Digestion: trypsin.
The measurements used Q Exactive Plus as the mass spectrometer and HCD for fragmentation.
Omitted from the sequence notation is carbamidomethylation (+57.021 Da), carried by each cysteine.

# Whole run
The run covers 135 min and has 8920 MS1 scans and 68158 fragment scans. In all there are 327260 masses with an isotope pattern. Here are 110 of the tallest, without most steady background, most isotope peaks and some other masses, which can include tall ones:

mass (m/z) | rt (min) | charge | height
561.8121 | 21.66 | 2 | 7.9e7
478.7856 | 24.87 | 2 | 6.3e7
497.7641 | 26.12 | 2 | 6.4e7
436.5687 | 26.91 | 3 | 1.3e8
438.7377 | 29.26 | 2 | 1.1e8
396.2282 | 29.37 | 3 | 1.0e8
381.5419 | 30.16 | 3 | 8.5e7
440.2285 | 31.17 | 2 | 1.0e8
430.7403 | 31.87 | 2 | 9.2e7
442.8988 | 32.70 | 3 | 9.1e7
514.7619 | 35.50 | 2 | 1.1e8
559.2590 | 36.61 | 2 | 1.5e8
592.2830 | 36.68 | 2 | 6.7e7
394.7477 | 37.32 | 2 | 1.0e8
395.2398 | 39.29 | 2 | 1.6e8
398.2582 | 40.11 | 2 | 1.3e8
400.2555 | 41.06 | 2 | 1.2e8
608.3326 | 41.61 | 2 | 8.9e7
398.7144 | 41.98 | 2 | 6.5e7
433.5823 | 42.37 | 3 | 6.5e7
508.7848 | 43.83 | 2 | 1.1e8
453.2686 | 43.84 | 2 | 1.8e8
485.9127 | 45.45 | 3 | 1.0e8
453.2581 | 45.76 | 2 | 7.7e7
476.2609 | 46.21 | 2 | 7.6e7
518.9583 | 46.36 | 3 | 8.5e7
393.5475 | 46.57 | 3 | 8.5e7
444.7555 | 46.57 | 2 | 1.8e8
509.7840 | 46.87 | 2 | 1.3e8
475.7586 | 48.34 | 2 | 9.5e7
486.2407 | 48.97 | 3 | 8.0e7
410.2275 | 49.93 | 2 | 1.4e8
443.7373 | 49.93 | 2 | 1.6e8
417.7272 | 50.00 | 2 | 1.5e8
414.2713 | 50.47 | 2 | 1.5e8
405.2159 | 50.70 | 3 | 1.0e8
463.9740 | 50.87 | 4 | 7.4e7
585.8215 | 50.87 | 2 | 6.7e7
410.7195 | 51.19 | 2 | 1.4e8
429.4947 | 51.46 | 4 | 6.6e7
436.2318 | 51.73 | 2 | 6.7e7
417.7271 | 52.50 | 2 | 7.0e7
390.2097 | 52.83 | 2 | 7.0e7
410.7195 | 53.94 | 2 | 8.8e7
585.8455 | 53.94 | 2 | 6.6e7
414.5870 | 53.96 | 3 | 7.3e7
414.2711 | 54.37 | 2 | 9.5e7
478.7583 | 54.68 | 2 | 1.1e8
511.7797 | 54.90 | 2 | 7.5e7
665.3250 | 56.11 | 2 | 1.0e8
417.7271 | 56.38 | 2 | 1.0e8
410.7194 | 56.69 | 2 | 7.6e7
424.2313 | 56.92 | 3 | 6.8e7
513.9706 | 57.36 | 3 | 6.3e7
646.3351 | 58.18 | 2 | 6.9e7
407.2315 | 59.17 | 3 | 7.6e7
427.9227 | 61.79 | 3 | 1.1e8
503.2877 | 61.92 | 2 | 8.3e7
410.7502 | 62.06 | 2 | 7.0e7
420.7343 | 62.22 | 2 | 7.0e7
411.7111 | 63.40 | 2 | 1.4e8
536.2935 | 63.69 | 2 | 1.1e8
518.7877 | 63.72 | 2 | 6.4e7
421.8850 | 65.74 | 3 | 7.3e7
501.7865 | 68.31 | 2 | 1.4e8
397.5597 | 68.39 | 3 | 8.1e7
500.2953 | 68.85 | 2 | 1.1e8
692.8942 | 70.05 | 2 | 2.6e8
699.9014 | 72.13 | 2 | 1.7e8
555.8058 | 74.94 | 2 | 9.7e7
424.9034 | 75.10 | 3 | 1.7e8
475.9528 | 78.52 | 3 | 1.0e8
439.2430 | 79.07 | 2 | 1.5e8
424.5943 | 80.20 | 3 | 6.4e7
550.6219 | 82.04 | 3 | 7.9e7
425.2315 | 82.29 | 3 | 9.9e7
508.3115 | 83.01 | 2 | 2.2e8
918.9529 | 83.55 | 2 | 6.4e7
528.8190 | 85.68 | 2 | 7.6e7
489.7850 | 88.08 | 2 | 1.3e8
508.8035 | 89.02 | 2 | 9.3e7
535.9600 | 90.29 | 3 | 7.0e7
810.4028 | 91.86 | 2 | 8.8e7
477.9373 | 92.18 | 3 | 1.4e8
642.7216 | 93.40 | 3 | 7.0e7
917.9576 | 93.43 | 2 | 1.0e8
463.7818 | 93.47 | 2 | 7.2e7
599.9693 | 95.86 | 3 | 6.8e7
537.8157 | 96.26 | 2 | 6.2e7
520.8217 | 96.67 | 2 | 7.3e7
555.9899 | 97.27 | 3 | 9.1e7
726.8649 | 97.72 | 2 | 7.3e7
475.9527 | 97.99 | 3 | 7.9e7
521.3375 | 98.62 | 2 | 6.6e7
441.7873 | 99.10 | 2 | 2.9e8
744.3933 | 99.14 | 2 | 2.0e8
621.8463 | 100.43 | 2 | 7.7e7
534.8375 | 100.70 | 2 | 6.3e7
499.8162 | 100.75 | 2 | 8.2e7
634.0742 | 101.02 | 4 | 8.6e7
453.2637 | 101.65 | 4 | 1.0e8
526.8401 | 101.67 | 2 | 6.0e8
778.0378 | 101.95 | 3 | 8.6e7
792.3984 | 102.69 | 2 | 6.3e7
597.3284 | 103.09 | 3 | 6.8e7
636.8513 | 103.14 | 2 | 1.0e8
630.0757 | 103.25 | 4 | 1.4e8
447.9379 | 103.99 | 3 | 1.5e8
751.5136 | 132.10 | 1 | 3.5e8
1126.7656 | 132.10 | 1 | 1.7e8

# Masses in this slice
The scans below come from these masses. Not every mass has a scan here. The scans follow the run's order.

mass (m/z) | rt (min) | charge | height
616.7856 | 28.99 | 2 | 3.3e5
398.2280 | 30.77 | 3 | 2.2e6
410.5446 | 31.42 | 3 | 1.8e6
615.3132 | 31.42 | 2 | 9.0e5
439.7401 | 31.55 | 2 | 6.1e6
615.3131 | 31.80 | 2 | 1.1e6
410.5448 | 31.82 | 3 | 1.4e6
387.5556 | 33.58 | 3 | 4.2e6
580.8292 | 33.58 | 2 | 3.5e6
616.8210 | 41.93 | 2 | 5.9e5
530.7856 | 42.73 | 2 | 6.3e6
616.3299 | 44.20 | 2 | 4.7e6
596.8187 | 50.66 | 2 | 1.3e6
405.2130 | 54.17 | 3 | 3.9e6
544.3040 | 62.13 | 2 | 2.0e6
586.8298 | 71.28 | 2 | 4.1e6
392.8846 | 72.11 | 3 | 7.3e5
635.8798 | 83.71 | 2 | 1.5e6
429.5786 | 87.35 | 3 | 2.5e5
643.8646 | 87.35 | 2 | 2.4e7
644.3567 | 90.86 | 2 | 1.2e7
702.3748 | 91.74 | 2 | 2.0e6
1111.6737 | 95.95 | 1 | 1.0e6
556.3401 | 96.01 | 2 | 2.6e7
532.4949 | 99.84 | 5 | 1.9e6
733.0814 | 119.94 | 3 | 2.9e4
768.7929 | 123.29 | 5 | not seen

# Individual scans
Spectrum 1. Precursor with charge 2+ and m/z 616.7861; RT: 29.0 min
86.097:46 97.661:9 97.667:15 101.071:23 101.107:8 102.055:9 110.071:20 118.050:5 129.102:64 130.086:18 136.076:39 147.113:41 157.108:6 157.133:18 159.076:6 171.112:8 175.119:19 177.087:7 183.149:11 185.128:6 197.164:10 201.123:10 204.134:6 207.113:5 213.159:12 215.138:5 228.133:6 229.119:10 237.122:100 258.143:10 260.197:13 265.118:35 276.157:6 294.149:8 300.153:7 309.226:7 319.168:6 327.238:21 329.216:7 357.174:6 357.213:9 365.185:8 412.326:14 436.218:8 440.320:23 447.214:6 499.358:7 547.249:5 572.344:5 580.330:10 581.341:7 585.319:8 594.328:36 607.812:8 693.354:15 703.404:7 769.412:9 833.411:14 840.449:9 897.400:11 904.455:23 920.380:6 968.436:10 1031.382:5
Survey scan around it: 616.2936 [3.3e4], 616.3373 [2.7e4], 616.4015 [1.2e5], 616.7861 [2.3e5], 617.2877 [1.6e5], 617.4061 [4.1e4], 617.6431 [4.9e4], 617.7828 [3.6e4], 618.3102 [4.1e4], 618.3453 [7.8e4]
Putative peptide: TYAGM[Oxidation]GSLAAM[Oxidation]K - secure
Labelled peaks:
- 237.122: a2
- 129.102: y1-H2O
- 86.097: imm L/I
- 147.113: y1
- 136.076: imm Y
- 265.118: b2
- 904.455: y10-CH4SO
- 130.086: y1-NH3
- 693.354: y7
- 833.411: y9-CH4SO
- 897.400: y9
- 968.436: y10
- 258.143: internal GSL
- 294.149: y2
- 436.218: y4
- 365.185: y3
- 101.107: imm K

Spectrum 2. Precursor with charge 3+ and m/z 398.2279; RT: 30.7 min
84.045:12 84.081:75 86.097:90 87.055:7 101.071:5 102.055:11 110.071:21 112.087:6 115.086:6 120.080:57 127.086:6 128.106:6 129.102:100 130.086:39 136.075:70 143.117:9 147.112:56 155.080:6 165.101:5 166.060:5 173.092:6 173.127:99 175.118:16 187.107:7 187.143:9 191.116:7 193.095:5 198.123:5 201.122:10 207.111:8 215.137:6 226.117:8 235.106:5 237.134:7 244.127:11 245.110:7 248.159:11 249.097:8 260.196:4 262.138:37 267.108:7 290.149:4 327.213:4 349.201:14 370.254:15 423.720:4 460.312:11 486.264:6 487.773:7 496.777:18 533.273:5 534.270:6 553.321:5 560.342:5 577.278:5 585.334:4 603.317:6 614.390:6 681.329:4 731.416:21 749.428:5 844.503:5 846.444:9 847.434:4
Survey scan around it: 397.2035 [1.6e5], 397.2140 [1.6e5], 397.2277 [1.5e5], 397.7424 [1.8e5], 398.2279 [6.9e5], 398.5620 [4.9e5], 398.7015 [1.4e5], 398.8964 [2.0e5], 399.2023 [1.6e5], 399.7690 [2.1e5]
Putative peptide: SIERVFAKN[Deamidated]K - secure
Labelled peaks:
- 129.102: y1-H2O
- 173.127: a2
- 86.097: imm L/I
- 84.081: imm K-NH3
- 120.080: imm F
- 147.112: y1
- 130.086: y1-NH3
- 262.138: y2
- 496.777: y8²⁺
- 84.045: imm E-H2O
- 102.055: imm E
- 244.127: y2-H2O
- 201.122: b2
- 245.110: y2-NH3
- 487.773: y8-H2O²⁺
- 187.107: y3-NH3²⁺
- 486.264: b4
- 112.087: imm R-NH3
- 553.321: y9²⁺
- 585.334: b5

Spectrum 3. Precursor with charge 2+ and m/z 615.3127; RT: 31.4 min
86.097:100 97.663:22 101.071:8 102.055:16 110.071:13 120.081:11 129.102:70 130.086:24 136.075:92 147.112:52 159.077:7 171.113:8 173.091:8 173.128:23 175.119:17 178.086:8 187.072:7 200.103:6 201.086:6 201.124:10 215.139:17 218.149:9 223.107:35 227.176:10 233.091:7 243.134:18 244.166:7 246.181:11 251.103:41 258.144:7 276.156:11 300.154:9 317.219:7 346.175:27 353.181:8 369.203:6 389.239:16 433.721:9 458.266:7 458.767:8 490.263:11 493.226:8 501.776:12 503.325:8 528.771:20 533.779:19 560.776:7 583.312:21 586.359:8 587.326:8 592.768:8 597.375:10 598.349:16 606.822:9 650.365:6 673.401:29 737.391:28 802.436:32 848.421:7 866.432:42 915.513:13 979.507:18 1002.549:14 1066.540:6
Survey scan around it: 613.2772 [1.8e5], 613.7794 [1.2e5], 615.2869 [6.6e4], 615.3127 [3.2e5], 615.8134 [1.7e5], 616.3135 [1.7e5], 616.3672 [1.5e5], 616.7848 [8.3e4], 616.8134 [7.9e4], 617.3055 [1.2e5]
Putative peptide: YSIESM[Oxidation]TRVK - secure
Labelled peaks:
- 86.097: imm L/I
- 136.075: imm Y
- 129.102: y1-H2O
- 147.112: y1
- 866.432: y7
- 251.103: b2
- 223.107: a2
- 802.436: y7-CH4SO
- 737.391: y6
- 346.175: b3-H2O
- 130.086: y1-NH3
- 173.128: internal SI-CO
- 583.312: prec-CH4SO²⁺
- 533.779: y9²⁺
- 979.507: y8
- 243.134: internal IE
- 215.139: internal IE-CO
- 102.055: imm E
- 1002.549: y9-CH4SO
- 501.776: y9-CH4SO²⁺
- 490.263: y8²⁺
- 246.181: y2
- 201.124: internal SI
- 433.721: y7²⁺
- 503.325: y4
- 458.767: y8-CH4SO²⁺+i
- 493.226: b4
- 458.266: y8-CH4SO²⁺
- 233.091: b2-H2O
- 848.421: y7-H2O
- 1066.540: y9
- 650.365: y5
- 369.203: y6²⁺

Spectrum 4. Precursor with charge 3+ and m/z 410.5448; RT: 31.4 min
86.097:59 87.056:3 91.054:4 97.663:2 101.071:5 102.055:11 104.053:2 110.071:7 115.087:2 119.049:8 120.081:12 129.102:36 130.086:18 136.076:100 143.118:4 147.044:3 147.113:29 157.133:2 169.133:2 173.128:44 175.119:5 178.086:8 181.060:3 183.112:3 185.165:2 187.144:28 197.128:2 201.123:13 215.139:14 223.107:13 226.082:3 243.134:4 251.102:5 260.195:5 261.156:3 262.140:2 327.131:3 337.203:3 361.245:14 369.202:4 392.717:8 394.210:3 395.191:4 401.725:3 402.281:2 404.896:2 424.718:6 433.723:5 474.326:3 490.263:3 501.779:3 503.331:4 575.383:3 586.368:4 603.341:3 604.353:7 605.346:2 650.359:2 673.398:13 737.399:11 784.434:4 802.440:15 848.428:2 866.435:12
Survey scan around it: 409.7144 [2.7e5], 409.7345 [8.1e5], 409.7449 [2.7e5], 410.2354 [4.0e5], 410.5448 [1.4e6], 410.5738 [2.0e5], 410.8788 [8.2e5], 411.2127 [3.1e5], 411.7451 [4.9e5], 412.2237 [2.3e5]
Same neutral mass as scan 3, in a different charge state and at about the same time. Shared peaks include scan 3's y1, y4, y5, y6, y6²⁺, y7, y7²⁺ and y8²⁺.
Putative peptide: YSIESM[Oxidation]TRVK - secure
Labelled peaks:
- 136.076: imm Y
- 86.097: imm L/I
- 173.128: internal SI-CO
- 129.102: y1-H2O
- 147.113: y1
- 130.086: y1-NH3
- 802.440: y7-CH4SO
- 215.139: internal IE-CO
- 673.398: y6-CH4SO
- 223.107: a2
- 201.123: internal SI
- 866.435: y7
- 102.055: imm E
- 737.399: y6
- 424.718: y7-H2O²⁺
- 251.102: b2
- 433.723: y7²⁺
- 243.134: internal IE
- 503.331: y4
- 369.202: y6²⁺
- 586.368: y5-CH4SO
- 183.112: internal SI-H2O
- 337.203: y6-CH4SO²⁺
- 401.725: y7-CH4SO²⁺
- 490.263: y8²⁺
- 104.053: imm M
- 650.359: y5
- 848.428: y7-H2O
- 402.281: y3

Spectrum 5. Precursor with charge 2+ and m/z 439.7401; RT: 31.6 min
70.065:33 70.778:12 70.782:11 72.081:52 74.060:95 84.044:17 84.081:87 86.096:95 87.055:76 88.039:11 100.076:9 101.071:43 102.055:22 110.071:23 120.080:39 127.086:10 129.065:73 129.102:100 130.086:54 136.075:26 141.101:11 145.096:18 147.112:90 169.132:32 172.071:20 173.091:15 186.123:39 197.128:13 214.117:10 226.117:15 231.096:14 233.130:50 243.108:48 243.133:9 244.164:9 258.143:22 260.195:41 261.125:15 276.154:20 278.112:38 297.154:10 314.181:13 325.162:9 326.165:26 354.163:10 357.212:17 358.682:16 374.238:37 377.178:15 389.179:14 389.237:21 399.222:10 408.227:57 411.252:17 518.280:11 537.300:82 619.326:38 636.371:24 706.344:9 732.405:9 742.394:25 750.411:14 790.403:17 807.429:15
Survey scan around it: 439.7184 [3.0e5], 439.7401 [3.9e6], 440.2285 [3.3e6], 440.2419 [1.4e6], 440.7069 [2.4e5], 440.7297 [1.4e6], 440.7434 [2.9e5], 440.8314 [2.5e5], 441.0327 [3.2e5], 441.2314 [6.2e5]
Putative peptide: AGNVYNLK - secure
Labelled peaks:
- 129.102: y1-H2O
- 86.096: imm L/I
- 147.112: y1
- 84.081: imm K-NH3
- 537.300: y4
- 87.055: imm N
- 129.065: b2
- 130.086: y1-NH3
- 72.081: imm V
- 243.108: b3
- 101.071: a2
- 260.195: y2
- 374.238: y3
- 136.075: imm Y
- 636.371: y5
- 357.212: y3-NH3
- 790.403: y7-NH3
- 377.178: internal NVY
- 807.429: y7
- 750.411: y6

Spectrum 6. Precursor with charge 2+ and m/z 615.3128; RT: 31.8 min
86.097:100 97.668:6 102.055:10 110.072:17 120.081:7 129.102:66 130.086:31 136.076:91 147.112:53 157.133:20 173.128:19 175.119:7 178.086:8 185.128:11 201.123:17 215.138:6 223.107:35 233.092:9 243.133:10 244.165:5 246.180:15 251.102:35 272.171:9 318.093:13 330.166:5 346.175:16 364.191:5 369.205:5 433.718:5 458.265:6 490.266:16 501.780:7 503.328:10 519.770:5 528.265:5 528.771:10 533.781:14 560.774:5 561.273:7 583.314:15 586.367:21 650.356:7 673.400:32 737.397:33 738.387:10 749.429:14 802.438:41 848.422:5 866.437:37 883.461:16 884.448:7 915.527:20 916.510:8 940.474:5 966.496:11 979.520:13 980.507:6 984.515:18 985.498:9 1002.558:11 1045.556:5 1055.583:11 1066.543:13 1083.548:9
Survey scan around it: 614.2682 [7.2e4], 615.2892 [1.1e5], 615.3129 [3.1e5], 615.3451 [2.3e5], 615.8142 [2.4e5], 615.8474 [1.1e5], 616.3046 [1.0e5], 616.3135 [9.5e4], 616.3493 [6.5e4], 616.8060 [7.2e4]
Same precursor as scan 3 and at about the same time. The peaks in common include that scan's y6, y6²⁺, y7, y7²⁺, y8, y8²⁺, y9 and y9²⁺.
Putative peptide: YSIESM[Oxidation]TRVK - secure
Labelled peaks:
- 86.097: imm L/I
- 136.076: imm Y
- 129.102: y1-H2O
- 147.112: y1
- 802.438: y7-CH4SO
- 866.437: y7
- 223.107: a2
- 251.102: b2
- 737.397: y6
- 673.400: y6-CH4SO
- 130.086: y1-NH3
- 586.367: y5-CH4SO
- 915.527: y8-CH4SO
- 173.128: internal SI-CO
- 201.123: internal SI
- 346.175: b3-H2O
- 490.266: y8²⁺
- 583.314: prec-CH4SO²⁺
- 246.180: y2
- 533.781: y9²⁺
- 1066.543: y9
- 979.520: y8
- 1002.558: y9-CH4SO
- 503.328: y4
- 102.055: imm E
- 243.133: internal IE
- 233.092: b2-H2O
- 501.780: y9-CH4SO²⁺
- 650.356: y5
- 458.265: y8-CH4SO²⁺
- 215.138: internal IE-CO
- 848.422: y7-H2O
- 369.205: y6²⁺
- 330.166: internal SIE
- 433.718: y7²⁺
- 364.191: b3

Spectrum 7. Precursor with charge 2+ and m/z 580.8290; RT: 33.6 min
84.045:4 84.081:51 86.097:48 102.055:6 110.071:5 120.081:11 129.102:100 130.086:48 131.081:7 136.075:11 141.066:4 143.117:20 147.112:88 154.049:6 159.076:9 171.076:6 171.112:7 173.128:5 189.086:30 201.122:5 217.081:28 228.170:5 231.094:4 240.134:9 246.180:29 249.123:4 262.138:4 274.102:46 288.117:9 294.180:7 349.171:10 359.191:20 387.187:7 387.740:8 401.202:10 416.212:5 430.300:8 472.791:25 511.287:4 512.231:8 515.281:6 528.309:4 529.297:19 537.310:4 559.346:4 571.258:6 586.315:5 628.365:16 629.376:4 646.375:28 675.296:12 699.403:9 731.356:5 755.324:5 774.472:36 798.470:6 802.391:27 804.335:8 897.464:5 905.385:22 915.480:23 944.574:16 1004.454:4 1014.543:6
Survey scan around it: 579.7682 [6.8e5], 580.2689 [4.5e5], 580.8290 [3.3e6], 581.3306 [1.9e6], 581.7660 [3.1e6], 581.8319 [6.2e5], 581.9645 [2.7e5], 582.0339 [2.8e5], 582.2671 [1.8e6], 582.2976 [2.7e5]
Putative peptide: TQ[Deamidated]GIKEGSIVK - secure
Labelled peaks:
- 129.102: y1-H2O
- 147.112: y1
- 84.081: imm K-NH3
- 86.097: imm L/I
- 130.086: y1-NH3
- 274.102: internal EGS
- 246.180: y2
- 802.391: b8
- 915.480: b9
- 529.297: b5
- 401.202: b4
- 288.117: b3
- 387.187: internal EGSI
- 102.055: imm E
- 1014.543: b10
- 228.170: y2-H2O
- 897.464: b9-H2O
- 231.094: b2
- 84.045: imm E-H2O
- 511.287: b5-H2O

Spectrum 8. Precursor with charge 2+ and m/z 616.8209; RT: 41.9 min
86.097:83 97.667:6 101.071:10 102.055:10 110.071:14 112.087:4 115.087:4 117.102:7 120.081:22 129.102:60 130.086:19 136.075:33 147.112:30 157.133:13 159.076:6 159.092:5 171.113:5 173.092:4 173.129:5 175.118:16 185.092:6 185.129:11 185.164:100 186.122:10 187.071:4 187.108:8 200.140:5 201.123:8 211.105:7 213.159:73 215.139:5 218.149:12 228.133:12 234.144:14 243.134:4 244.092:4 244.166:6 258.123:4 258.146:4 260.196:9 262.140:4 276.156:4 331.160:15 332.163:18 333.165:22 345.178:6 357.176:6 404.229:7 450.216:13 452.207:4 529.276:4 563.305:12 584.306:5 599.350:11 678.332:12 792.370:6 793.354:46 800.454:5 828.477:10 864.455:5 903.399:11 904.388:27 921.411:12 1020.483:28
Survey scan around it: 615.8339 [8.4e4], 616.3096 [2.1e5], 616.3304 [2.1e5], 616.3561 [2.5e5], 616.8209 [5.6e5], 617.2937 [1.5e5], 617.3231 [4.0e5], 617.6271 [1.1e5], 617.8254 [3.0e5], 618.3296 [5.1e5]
Putative peptide: VIVQDDLSQ[Deamidated]SK - secure
Labelled peaks:
- 185.164: a2
- 86.097: imm L/I
- 213.159: b2
- 129.102: y1-H2O
- 793.354: y7
- 147.112: y1
- 1020.483: y9
- 904.388: y8-NH3
- 130.086: y1-NH3
- 234.144: y2
- 450.216: y4
- 921.411: y8
- 563.305: y5
- 228.133: internal VQ
- 678.332: y6
- 903.399: y8-H2O
- 101.071: imm Q
- 201.123: internal LS
- 345.178: y3-H2O
- 173.129: internal LS-CO
- 200.140: internal VQ-CO
- 452.207: y8-H2O²⁺
- 244.092: internal QD

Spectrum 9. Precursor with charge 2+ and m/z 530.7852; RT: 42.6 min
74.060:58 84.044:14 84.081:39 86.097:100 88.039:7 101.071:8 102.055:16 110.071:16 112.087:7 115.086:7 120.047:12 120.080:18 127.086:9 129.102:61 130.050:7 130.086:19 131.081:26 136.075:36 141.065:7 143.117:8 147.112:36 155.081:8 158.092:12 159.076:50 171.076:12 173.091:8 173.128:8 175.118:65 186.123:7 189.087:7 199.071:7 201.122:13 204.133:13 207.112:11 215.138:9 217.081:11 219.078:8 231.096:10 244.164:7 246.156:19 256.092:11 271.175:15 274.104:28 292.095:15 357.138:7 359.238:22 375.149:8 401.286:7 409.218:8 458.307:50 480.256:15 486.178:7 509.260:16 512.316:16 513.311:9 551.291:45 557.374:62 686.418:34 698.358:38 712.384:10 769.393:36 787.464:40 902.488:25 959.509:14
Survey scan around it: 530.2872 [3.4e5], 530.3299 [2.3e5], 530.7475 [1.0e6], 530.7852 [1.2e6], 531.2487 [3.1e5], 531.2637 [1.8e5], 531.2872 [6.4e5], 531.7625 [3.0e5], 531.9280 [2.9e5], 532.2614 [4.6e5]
Putative peptide: TGDTEVVLAR - secure
Labelled peaks:
- 86.097: imm L/I
- 175.118: y1
- 557.374: y5
- 74.060: a1
- 458.307: y4
- 159.076: b2
- 787.464: y7
- 686.418: y6
- 274.104: b3
- 131.081: a2
- 902.488: y8
- 359.238: y3
- 246.156: y2
- 102.055: imm E
- 480.256: y9²⁺
- 84.044: imm E-H2O
- 959.509: y9
- 158.092: y1-NH3
- 217.081: internal DT
- 256.092: b3-H2O
- 231.096: internal TE
- 375.149: b4
- 486.178: b5-H2O
- 199.071: internal DT-H2O
- 189.087: internal DT-CO
- 88.039: imm D
- 141.065: b2-H2O
- 112.087: imm R-NH3
- 357.138: b4-H2O

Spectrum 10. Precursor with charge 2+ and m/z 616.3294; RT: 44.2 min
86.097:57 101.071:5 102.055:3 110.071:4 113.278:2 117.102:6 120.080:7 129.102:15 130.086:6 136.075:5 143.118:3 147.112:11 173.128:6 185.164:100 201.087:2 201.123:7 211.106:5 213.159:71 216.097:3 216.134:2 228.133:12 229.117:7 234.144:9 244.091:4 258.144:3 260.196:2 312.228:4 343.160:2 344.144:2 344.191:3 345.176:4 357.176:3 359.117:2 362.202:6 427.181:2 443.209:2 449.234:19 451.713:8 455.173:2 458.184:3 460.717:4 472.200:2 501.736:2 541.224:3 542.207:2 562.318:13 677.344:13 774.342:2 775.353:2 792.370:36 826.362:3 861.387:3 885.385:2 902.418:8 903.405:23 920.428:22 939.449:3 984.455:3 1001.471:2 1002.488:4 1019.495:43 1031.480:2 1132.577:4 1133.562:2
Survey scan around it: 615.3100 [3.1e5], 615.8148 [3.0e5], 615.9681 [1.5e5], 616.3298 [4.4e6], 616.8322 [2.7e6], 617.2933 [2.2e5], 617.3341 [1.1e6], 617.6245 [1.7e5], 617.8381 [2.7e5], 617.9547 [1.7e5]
Compared with scan 8, the neutral mass is about 0.98 Da lighter. Recurring here: that scan's b2, y1 and y2. Shifted by that mass: that scan's y4 to 449.234, y5 to 562.318, y6 to 677.344, y7 to 792.370, y8 to 920.428.
Putative peptide: VIVQDDLSQSK - secure
Labelled peaks:
- 185.164: a2
- 213.159: b2
- 86.097: imm L/I
- 1019.495: y9
- 792.370: y7
- 903.405: y8-NH3
- 920.428: y8
- 449.234: y4
- 129.102: y1-H2O
- 677.344: y6
- 562.318: y5
- 228.133: internal VQ
- 147.112: y1
- 234.144: y2
- 902.418: y8-H2O
- 451.713: y8-H2O²⁺
- 229.117: internal DL
- 201.123: internal LS
- 173.128: internal LS-CO
- 362.202: y3
- 130.086: y1-NH3
- 101.071: imm Q
- 345.176: y3-NH3
- 244.091: internal QD
- 312.228: b3
- 460.717: y8²⁺
- 1132.577: y10
- 216.097: internal SQ
- 344.191: y3-H2O
- 458.184: internal VQDD
- 359.117: internal QDD
- 344.144: internal DDL
- 343.160: internal VQD
- 472.200: internal QDDL
- 216.134: y2-H2O
- 501.736: y9-NH3²⁺

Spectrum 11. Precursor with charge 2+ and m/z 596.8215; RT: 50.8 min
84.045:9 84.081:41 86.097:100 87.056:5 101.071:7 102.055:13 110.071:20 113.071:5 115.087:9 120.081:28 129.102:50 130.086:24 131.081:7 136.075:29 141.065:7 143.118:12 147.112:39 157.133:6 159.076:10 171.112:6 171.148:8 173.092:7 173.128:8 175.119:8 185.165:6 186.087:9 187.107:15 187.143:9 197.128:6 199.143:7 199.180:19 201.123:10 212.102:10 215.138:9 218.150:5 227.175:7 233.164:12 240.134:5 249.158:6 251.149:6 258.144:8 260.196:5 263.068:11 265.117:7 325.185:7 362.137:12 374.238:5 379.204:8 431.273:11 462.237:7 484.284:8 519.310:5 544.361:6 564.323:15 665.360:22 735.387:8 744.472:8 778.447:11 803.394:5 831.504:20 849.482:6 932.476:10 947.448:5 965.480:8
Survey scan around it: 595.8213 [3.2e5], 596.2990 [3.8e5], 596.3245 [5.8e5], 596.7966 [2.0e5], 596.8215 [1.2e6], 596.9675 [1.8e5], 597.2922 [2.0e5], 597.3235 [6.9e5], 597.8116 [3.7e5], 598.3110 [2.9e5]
Putative peptide: M[Oxidation]DVSSLIAGRK - secure
Labelled peaks:
- 86.097: imm L/I
- 129.102: y1-H2O
- 84.081: imm K-NH3
- 147.112: y1
- 130.086: y1-NH3
- 831.504: y8
- 362.137: b3
- 263.068: b2
- 431.273: y4
- 744.472: y7
- 544.361: y5

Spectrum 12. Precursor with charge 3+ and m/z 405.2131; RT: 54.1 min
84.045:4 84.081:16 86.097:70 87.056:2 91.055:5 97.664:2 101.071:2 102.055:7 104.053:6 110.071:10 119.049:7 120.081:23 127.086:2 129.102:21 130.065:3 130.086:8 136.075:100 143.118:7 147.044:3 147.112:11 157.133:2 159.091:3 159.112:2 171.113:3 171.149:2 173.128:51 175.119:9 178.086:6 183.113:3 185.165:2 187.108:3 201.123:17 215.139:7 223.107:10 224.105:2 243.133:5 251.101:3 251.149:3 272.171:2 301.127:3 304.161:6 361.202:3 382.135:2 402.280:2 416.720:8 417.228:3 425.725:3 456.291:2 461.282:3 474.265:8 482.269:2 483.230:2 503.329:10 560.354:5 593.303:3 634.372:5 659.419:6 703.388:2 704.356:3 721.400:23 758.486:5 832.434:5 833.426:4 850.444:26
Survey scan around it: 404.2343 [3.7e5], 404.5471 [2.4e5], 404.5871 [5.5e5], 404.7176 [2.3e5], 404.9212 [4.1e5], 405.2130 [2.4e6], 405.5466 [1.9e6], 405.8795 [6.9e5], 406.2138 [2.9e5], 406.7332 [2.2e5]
Compared with scan 3, the neutral mass is about 15.99 Da lighter. Recurring here: scan 3's b2, y1 and y4. Shifted by that mass, divided by the ion's charge: that scan's y5 to 634.372, y6 to 721.400, y6²⁺ to 361.202, y7 to 850.444, y7²⁺ to 425.725.
Putative peptide: YSIESMTRVK - secure
Labelled peaks:
- 136.075: imm Y
- 86.097: imm L/I
- 173.128: internal SI-CO
- 850.444: y7
- 721.400: y6
- 129.102: y1-H2O
- 201.123: internal SI
- 84.081: imm K-NH3
- 147.112: y1
- 223.107: a2
- 503.329: y4
- 416.720: y7-H2O²⁺
- 130.086: y1-NH3
- 215.139: internal IE-CO
- 102.055: imm E
- 104.053: imm M
- 832.434: y7-H2O
- 634.372: y5
- 243.133: internal IE
- 84.045: imm E-H2O
- 833.426: y7-NH3
- 361.202: y6²⁺
- 251.101: b2
- 425.725: y7²⁺
- 183.113: internal SI-H2O
- 703.388: y6-H2O
- 402.280: y3
- 482.269: y8²⁺

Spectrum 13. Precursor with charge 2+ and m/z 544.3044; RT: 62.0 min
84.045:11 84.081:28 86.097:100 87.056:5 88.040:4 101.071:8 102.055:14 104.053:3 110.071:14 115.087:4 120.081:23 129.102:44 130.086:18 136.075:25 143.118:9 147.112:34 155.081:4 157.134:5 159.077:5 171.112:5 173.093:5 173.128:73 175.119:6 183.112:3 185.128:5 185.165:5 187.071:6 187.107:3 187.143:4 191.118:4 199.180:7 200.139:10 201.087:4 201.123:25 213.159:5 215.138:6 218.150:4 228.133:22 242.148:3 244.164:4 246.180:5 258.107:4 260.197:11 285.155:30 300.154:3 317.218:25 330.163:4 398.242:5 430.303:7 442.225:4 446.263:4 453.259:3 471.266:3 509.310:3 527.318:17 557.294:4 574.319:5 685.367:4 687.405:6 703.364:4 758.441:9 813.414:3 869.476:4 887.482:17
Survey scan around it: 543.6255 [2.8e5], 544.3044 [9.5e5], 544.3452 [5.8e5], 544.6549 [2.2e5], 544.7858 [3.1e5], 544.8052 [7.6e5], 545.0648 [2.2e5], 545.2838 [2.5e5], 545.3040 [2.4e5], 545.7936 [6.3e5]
Putative peptide: SIEALQEAVK - secure
Labelled peaks:
- 86.097: imm L/I
- 173.128: a2
- 129.102: y1-H2O
- 147.112: y1
- 84.081: imm K-NH3
- 201.123: b2
- 317.218: y3
- 130.086: y1-NH3
- 887.482: y8
- 102.055: imm E
- 84.045: imm E-H2O
- 758.441: y7
- 143.118: internal AV-CO
- 101.071: imm Q
- 687.405: y6
- 574.319: y5
- 171.112: internal AV
- 157.134: internal AL-CO
- 173.093: internal EA-CO
- 246.180: y2
- 185.128: internal AL
- 557.294: y5-NH3
- 446.263: y4
- 869.476: y8-H2O
- 330.163: b3
- 258.107: internal QE
- 201.087: internal EA
- 242.148: internal LQ
- 183.112: b2-H2O
- 300.154: internal EAV

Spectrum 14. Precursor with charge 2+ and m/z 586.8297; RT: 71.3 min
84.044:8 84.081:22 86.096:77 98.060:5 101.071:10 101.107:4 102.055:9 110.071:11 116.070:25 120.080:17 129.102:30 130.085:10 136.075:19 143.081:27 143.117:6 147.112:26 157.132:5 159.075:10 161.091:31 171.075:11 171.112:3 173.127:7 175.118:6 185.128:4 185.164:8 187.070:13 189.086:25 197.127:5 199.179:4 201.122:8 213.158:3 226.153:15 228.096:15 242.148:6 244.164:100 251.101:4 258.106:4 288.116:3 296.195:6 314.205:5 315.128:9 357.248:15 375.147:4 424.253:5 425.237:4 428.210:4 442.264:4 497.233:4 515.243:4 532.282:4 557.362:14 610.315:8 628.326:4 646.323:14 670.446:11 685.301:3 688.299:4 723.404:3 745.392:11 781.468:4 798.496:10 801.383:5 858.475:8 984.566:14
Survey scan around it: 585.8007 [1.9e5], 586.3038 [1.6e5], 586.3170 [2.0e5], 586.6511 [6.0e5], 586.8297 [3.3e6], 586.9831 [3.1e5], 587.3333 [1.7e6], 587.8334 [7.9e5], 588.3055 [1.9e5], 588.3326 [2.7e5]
Putative peptide: STGEQLSIIPK - secure
Labelled peaks:
- 244.164: y2
- 86.096: imm L/I
- 161.091: a2
- 129.102: y1-H2O
- 147.112: y1
- 189.086: b2
- 84.081: imm K-NH3
- 226.153: y2-H2O
- 228.096: b3-H2O
- 357.248: y3
- 557.362: y5
- 984.566: y9
- 187.070: internal GE
- 171.075: b2-H2O
- 670.446: y6
- 130.085: y1-NH3
- 101.071: imm Q
- 159.075: internal TG
- 798.496: y7
- 315.128: internal GEQ
- 102.055: imm E
- 201.122: internal LS
- 84.044: imm E-H2O
- 173.127: internal LS-CO
- 242.148: internal QL
- 296.195: internal LSI-H2O
- 314.205: internal LSI
- 375.147: b4
- 428.210: internal GEQL
- 101.107: imm K
- 442.264: internal QLSI
- 258.106: internal EQ
- 288.116: internal TGE

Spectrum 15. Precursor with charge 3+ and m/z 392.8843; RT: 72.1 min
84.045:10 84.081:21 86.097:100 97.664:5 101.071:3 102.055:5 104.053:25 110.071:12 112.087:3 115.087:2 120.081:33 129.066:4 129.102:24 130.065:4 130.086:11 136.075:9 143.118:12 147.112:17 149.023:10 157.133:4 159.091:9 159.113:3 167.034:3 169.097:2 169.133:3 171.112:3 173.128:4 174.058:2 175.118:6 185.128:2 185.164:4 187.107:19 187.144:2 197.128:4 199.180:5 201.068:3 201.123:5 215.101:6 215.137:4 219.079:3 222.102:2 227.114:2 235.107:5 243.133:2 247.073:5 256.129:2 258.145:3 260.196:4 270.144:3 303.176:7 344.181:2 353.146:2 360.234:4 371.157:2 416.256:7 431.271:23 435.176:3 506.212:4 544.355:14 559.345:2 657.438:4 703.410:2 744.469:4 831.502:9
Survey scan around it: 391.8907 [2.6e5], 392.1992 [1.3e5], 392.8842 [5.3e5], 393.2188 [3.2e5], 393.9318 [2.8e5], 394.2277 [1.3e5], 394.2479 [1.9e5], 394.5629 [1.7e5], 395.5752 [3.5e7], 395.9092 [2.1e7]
Compared with scan 11, this peptide measures about 16.00 Da lighter. Recurring here: that scan's y1, y4, y5, y7 and y8. Shifted by that mass: that scan's b2 to 247.073.
Putative peptide: MDVSSLIAGRK - secure
Labelled peaks:
- 86.097: imm L/I
- 104.053: imm M
- 129.102: y1-H2O
- 431.271: y4
- 84.081: imm K-NH3
- 187.107: internal VS
- 147.112: y1
- 544.355: y5
- 130.086: y1-NH3
- 831.502: y8
- 416.256: y8²⁺
- 215.101: internal DV
- 247.073: b2
- 201.123: internal SL
- 157.133: internal IA-CO
- 360.234: y3
- 173.128: internal SL-CO
- 744.469: y7
- 129.066: internal AG
- 657.438: y6
- 101.071: internal AG-CO
- 219.079: a2
- 112.087: imm R-NH3
- 159.113: internal VS-CO
- 185.128: internal IA
- 169.097: internal VS-H2O

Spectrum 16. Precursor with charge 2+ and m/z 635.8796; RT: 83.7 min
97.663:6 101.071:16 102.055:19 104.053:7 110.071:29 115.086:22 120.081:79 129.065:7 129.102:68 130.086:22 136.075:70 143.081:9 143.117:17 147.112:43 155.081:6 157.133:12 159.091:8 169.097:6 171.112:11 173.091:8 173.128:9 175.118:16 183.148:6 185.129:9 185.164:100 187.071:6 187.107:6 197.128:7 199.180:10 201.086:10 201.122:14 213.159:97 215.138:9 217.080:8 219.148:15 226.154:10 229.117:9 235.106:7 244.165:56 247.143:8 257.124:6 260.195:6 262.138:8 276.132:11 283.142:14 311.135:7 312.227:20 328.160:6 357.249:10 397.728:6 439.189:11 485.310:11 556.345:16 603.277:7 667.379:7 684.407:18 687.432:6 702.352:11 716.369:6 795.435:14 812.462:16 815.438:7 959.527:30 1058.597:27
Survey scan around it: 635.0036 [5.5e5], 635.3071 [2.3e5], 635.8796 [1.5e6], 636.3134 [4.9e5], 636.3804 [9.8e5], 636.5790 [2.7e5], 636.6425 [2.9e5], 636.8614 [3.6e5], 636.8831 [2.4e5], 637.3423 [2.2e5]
Putative peptide: VIVFQQAGALPK - secure
Labelled peaks:
- 185.164: a2
- 213.159: b2
- 120.081: imm F
- 129.102: y1-H2O
- 244.165: y2
- 147.112: y1
- 959.527: y9
- 1058.597: y10
- 130.086: y1-NH3
- 312.227: b3
- 684.407: y7
- 101.071: imm Q
- 556.345: y6
- 812.462: y8
- 219.148: internal VF-CO
- 795.435: y8-NH3
- 157.133: internal AL-CO
- 485.310: y5
- 276.132: internal FQ
- 357.249: y3
- 226.154: y2-H2O
- 185.129: internal AL
- 247.143: internal VF
- 129.065: internal AG
- 667.379: y7-NH3
- 328.160: internal QQA
- 257.124: internal QQ

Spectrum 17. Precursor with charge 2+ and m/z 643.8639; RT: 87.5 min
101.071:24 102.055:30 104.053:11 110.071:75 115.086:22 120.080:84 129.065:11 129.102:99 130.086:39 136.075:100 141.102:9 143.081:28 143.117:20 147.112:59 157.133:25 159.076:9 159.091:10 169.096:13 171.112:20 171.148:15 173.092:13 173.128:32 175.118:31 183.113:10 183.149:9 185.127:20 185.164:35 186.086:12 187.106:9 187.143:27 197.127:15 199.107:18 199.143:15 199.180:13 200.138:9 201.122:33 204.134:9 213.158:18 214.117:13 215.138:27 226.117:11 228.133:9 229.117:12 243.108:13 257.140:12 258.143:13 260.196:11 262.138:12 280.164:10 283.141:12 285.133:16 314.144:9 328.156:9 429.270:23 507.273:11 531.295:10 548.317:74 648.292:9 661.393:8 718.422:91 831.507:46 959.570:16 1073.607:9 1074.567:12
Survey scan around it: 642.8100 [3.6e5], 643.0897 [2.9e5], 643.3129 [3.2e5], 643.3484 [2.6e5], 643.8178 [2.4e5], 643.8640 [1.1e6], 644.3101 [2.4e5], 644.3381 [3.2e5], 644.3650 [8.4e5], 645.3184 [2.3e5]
Putative peptide: AAANQLGIPLYR - secure
Labelled peaks:
- 136.075: imm Y
- 718.422: y6
- 548.317: y4
- 831.507: y7
- 175.118: y1
- 143.081: b2
- 101.071: imm Q
- 115.086: a2
- 959.570: y8
- 214.117: b3
- 531.295: y4-NH3
- 1073.607: y9
- 314.144: internal ANQ

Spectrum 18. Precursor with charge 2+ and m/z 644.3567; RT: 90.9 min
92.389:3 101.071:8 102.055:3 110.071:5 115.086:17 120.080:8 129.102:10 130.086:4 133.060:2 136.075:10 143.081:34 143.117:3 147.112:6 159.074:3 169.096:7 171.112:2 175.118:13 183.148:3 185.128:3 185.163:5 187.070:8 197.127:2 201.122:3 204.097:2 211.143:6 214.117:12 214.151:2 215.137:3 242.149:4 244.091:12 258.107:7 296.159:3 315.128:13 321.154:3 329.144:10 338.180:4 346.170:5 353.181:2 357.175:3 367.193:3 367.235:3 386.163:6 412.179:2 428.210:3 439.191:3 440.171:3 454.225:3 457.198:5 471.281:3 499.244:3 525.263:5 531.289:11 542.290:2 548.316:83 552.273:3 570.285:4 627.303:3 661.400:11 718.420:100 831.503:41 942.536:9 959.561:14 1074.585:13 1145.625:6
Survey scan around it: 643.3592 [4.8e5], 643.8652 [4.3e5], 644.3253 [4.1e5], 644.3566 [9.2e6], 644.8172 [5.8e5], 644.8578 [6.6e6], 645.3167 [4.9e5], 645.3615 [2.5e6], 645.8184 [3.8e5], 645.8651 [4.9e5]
Against scan 17, the neutral mass is about 0.99 Da heavier. Recurring here: that scan's b2, b3, y1, y4, y6, y7 and y8. Shifted by that mass: scan 17's y9 to 1074.585.
Putative peptide: AAAN[Deamidated]QLGIPLYR - secure
Labelled peaks:
- 718.420: y6
- 548.316: y4
- 831.503: y7
- 143.081: b2
- 115.086: a2
- 959.561: y8
- 175.118: y1
- 315.128: internal AN[Deamidated]Q
- 1074.585: y9
- 244.091: internal N[Deamidated]Q
- 214.117: b3
- 531.289: y4-NH3
- 661.400: y5
- 329.144: b4
- 136.075: imm Y
- 942.536: y8-NH3
- 101.071: imm Q
- 187.070: internal AN[Deamidated]
- 258.107: internal AAN[Deamidated]
- 1145.625: y10
- 211.143: internal IP
- 386.163: internal AAN[Deamidated]Q
- 457.198: b5
- 338.180: y2
- 242.149: internal QL
- 570.285: b6
- 159.074: internal AN[Deamidated]-CO
- 627.303: b7
- 321.154: y2-NH3
- 183.148: internal IP-CO
- 428.210: internal AN[Deamidated]QL
- 552.273: b6-H2O
- 143.117: internal LG-CO
- 440.171: b5-NH3
- 357.175: internal N[Deamidated]QL
- 439.191: b5-H2O
- 171.112: internal LG
- 542.290: a6

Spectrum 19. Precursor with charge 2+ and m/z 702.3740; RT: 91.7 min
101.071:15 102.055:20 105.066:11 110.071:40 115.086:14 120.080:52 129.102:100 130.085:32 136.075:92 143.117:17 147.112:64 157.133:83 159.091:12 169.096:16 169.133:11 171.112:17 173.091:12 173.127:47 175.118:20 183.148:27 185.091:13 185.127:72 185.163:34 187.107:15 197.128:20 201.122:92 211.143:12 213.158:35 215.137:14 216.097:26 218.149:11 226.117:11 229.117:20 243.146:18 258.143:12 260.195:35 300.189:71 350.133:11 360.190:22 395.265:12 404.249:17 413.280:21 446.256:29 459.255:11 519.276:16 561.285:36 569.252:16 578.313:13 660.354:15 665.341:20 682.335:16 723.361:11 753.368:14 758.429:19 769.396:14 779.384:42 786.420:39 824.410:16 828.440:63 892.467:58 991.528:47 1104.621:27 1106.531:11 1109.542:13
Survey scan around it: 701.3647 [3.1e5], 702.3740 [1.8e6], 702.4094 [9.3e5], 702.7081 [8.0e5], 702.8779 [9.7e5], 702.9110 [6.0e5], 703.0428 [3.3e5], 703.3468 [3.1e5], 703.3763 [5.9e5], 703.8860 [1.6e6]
Putative peptide: AILDYPAVDADLK - secure
Labelled peaks:
- 129.102: y1-H2O
- 136.075: imm Y
- 157.133: a2
- 185.127: b2
- 147.112: y1
- 828.440: y8
- 561.285: y5
- 260.195: y2
- 130.085: y1-NH3
- 446.256: y4
- 569.252: internal PAVDAD
- 660.354: y6
- 1106.531: y10

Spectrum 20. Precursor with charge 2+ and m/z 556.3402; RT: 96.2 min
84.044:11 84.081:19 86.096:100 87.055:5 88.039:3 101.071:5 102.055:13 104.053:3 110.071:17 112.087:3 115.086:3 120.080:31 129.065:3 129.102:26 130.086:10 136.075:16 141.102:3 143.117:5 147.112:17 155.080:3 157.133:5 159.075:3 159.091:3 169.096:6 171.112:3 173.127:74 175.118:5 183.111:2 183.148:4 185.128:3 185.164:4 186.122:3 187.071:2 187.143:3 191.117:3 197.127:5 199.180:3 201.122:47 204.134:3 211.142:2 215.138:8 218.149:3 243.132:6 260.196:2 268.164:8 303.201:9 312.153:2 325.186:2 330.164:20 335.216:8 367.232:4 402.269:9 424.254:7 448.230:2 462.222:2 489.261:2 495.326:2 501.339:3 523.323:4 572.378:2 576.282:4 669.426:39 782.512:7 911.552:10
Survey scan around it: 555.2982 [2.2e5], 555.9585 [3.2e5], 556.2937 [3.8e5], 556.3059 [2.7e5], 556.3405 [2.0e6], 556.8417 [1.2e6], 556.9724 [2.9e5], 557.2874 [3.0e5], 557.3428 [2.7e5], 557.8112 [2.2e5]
Putative peptide: SLELPAVVGVK - secure
Labelled peaks:
- 86.096: imm L/I
- 173.127: a2
- 201.122: b2
- 669.426: y7
- 129.102: y1-H2O
- 330.164: b3
- 84.081: imm K-NH3
- 147.112: y1
- 102.055: imm E
- 84.044: imm E-H2O
- 911.552: y9
- 130.086: y1-NH3
- 402.269: y4
- 303.201: y3
- 268.164: internal PAV
- 215.138: internal LE-CO
- 335.216: y7²⁺
- 782.512: y8
- 424.254: internal PAVVG
- 169.096: internal PA
- 243.132: internal LE
- 143.117: internal AV-CO
- 523.323: internal PAVVGV
- 183.148: internal LP-CO
- 367.232: internal PAVV
- 171.112: internal AV
- 501.339: y5
- 141.102: internal PA-CO
- 572.378: y6
- 211.142: internal LP
- 183.111: b2-H2O
- 312.153: b3-H2O

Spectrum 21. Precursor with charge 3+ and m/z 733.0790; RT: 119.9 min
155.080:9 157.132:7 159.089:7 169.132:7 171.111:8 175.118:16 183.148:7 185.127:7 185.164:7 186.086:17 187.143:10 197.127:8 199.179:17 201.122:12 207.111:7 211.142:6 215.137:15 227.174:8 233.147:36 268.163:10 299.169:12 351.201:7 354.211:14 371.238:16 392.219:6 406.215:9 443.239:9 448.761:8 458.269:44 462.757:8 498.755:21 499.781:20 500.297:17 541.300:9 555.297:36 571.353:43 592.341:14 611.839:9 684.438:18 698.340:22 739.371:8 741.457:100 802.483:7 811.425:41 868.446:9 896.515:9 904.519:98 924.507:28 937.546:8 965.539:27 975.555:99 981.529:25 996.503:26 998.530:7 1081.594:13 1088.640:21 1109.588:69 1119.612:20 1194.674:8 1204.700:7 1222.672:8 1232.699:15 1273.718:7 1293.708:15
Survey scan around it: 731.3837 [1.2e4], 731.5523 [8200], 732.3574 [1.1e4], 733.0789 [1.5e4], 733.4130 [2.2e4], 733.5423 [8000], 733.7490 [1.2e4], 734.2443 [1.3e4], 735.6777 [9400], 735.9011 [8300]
Putative peptide: LPSRDELLGQIAYGLLSPVR - probable
Labelled peaks:
- 741.457: y7
- 975.555: y9
- 904.519: y8
- 1109.588: b10
- 458.269: y4
- 571.353: y5
- 811.425: b7
- 555.297: b10²⁺
- 924.507: b8
- 981.529: b9
- 698.340: b6
- 1088.640: y10
- 684.438: y6
- 186.086: internal GQ
- 199.179: internal LL-CO
- 371.238: y3
- 175.118: y1
- 1293.708: b12
- 354.211: y3-NH3
- 1081.594: a10
- 299.169: internal LGQ
- 201.122: internal LS
- 406.215: b7²⁺
- 611.839: b11²⁺
- 896.515: a8
- 462.757: b8²⁺
- 171.111: internal LG
- 227.174: internal LL
- 1194.674: a11
- 1222.672: b11
- 197.127: internal PV
- 183.148: a2
- 185.127: internal IA
- 1273.718: y12
- 169.132: internal PV-CO
- 157.132: internal IA-CO
- 211.142: b2

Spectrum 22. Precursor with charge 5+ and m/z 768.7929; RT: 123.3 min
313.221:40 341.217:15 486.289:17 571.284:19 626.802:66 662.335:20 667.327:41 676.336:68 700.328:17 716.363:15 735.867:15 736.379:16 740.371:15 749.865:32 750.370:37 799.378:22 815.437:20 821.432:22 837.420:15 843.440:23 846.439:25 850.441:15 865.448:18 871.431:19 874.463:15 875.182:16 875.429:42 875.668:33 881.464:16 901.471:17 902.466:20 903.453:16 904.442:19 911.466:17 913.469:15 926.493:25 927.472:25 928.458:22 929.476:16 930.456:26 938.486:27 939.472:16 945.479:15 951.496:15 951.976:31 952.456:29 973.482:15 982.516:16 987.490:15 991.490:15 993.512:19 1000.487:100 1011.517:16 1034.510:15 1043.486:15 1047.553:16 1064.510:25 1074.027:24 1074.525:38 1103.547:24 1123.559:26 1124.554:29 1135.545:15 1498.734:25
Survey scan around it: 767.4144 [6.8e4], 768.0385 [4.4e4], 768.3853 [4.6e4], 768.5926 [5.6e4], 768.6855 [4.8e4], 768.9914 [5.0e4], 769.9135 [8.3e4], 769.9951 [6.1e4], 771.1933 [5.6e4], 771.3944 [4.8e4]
Putative peptide: IGAVPIADYRVN[Deamidated]GHQVFPPDVLDDLAHQVMTSAYK with an M+2 precursor - probable
Labelled peaks:
- 1000.487: y18²⁺
- 667.327: y18³⁺
- 313.221: a4
- 1074.525: y19²⁺+i
- 951.976: y17²⁺
- 1123.559: y20²⁺
- 846.439: b16²⁺
- 927.472: y8
- 1064.510: y9
- 1074.027: y19²⁺
- 700.328: y6
- 911.466: b17-NH3²⁺
- 903.453: y16²⁺
- 341.217: b4
- 1135.545: y10
- 716.363: y19³⁺
- 991.490: y18-H2O²⁺
- 1034.510: y27³⁺
- 837.420: y15-NH3²⁺

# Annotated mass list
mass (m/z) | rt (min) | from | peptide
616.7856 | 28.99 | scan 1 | TYAGM[Oxidation]GSLAAM[Oxidation]K
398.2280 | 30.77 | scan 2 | SIERVFAKN[Deamidated]K
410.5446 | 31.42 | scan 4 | YSIESM[Oxidation]TRVK
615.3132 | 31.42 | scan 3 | YSIESM[Oxidation]TRVK
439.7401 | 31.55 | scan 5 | AGNVYNLK
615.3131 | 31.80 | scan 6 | YSIESM[Oxidation]TRVK
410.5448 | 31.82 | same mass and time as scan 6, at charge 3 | YSIESM[Oxidation]TRVK
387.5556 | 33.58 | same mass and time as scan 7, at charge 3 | TQ[Deamidated]GIKEGSIVK
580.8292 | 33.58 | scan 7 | TQ[Deamidated]GIKEGSIVK
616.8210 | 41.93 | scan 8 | VIVQDDLSQ[Deamidated]SK
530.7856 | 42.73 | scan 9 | TGDTEVVLAR
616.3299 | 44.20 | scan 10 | VIVQDDLSQSK
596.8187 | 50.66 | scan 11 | M[Oxidation]DVSSLIAGRK
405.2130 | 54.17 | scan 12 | YSIESMTRVK
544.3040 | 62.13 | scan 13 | SIEALQEAVK
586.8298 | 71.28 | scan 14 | STGEQLSIIPK
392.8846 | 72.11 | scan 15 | MDVSSLIAGRK
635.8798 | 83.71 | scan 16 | VIVFQQAGALPK
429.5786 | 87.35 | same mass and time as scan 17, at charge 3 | AAANQLGIPLYR
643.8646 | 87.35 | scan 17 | AAANQLGIPLYR
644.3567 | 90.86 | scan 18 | AAAN[Deamidated]QLGIPLYR
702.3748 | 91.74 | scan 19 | AILDYPAVDADLK
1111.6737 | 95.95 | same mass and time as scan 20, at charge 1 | SLELPAVVGVK
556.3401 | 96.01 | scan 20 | SLELPAVVGVK
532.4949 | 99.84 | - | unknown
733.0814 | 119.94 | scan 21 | LPSRDELLGQIAYGLLSPVR
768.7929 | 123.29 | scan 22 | IGAVPIADYRVN[Deamidated]GHQVFPPDVLDDLAHQVMTSAYK with an M+2 precursor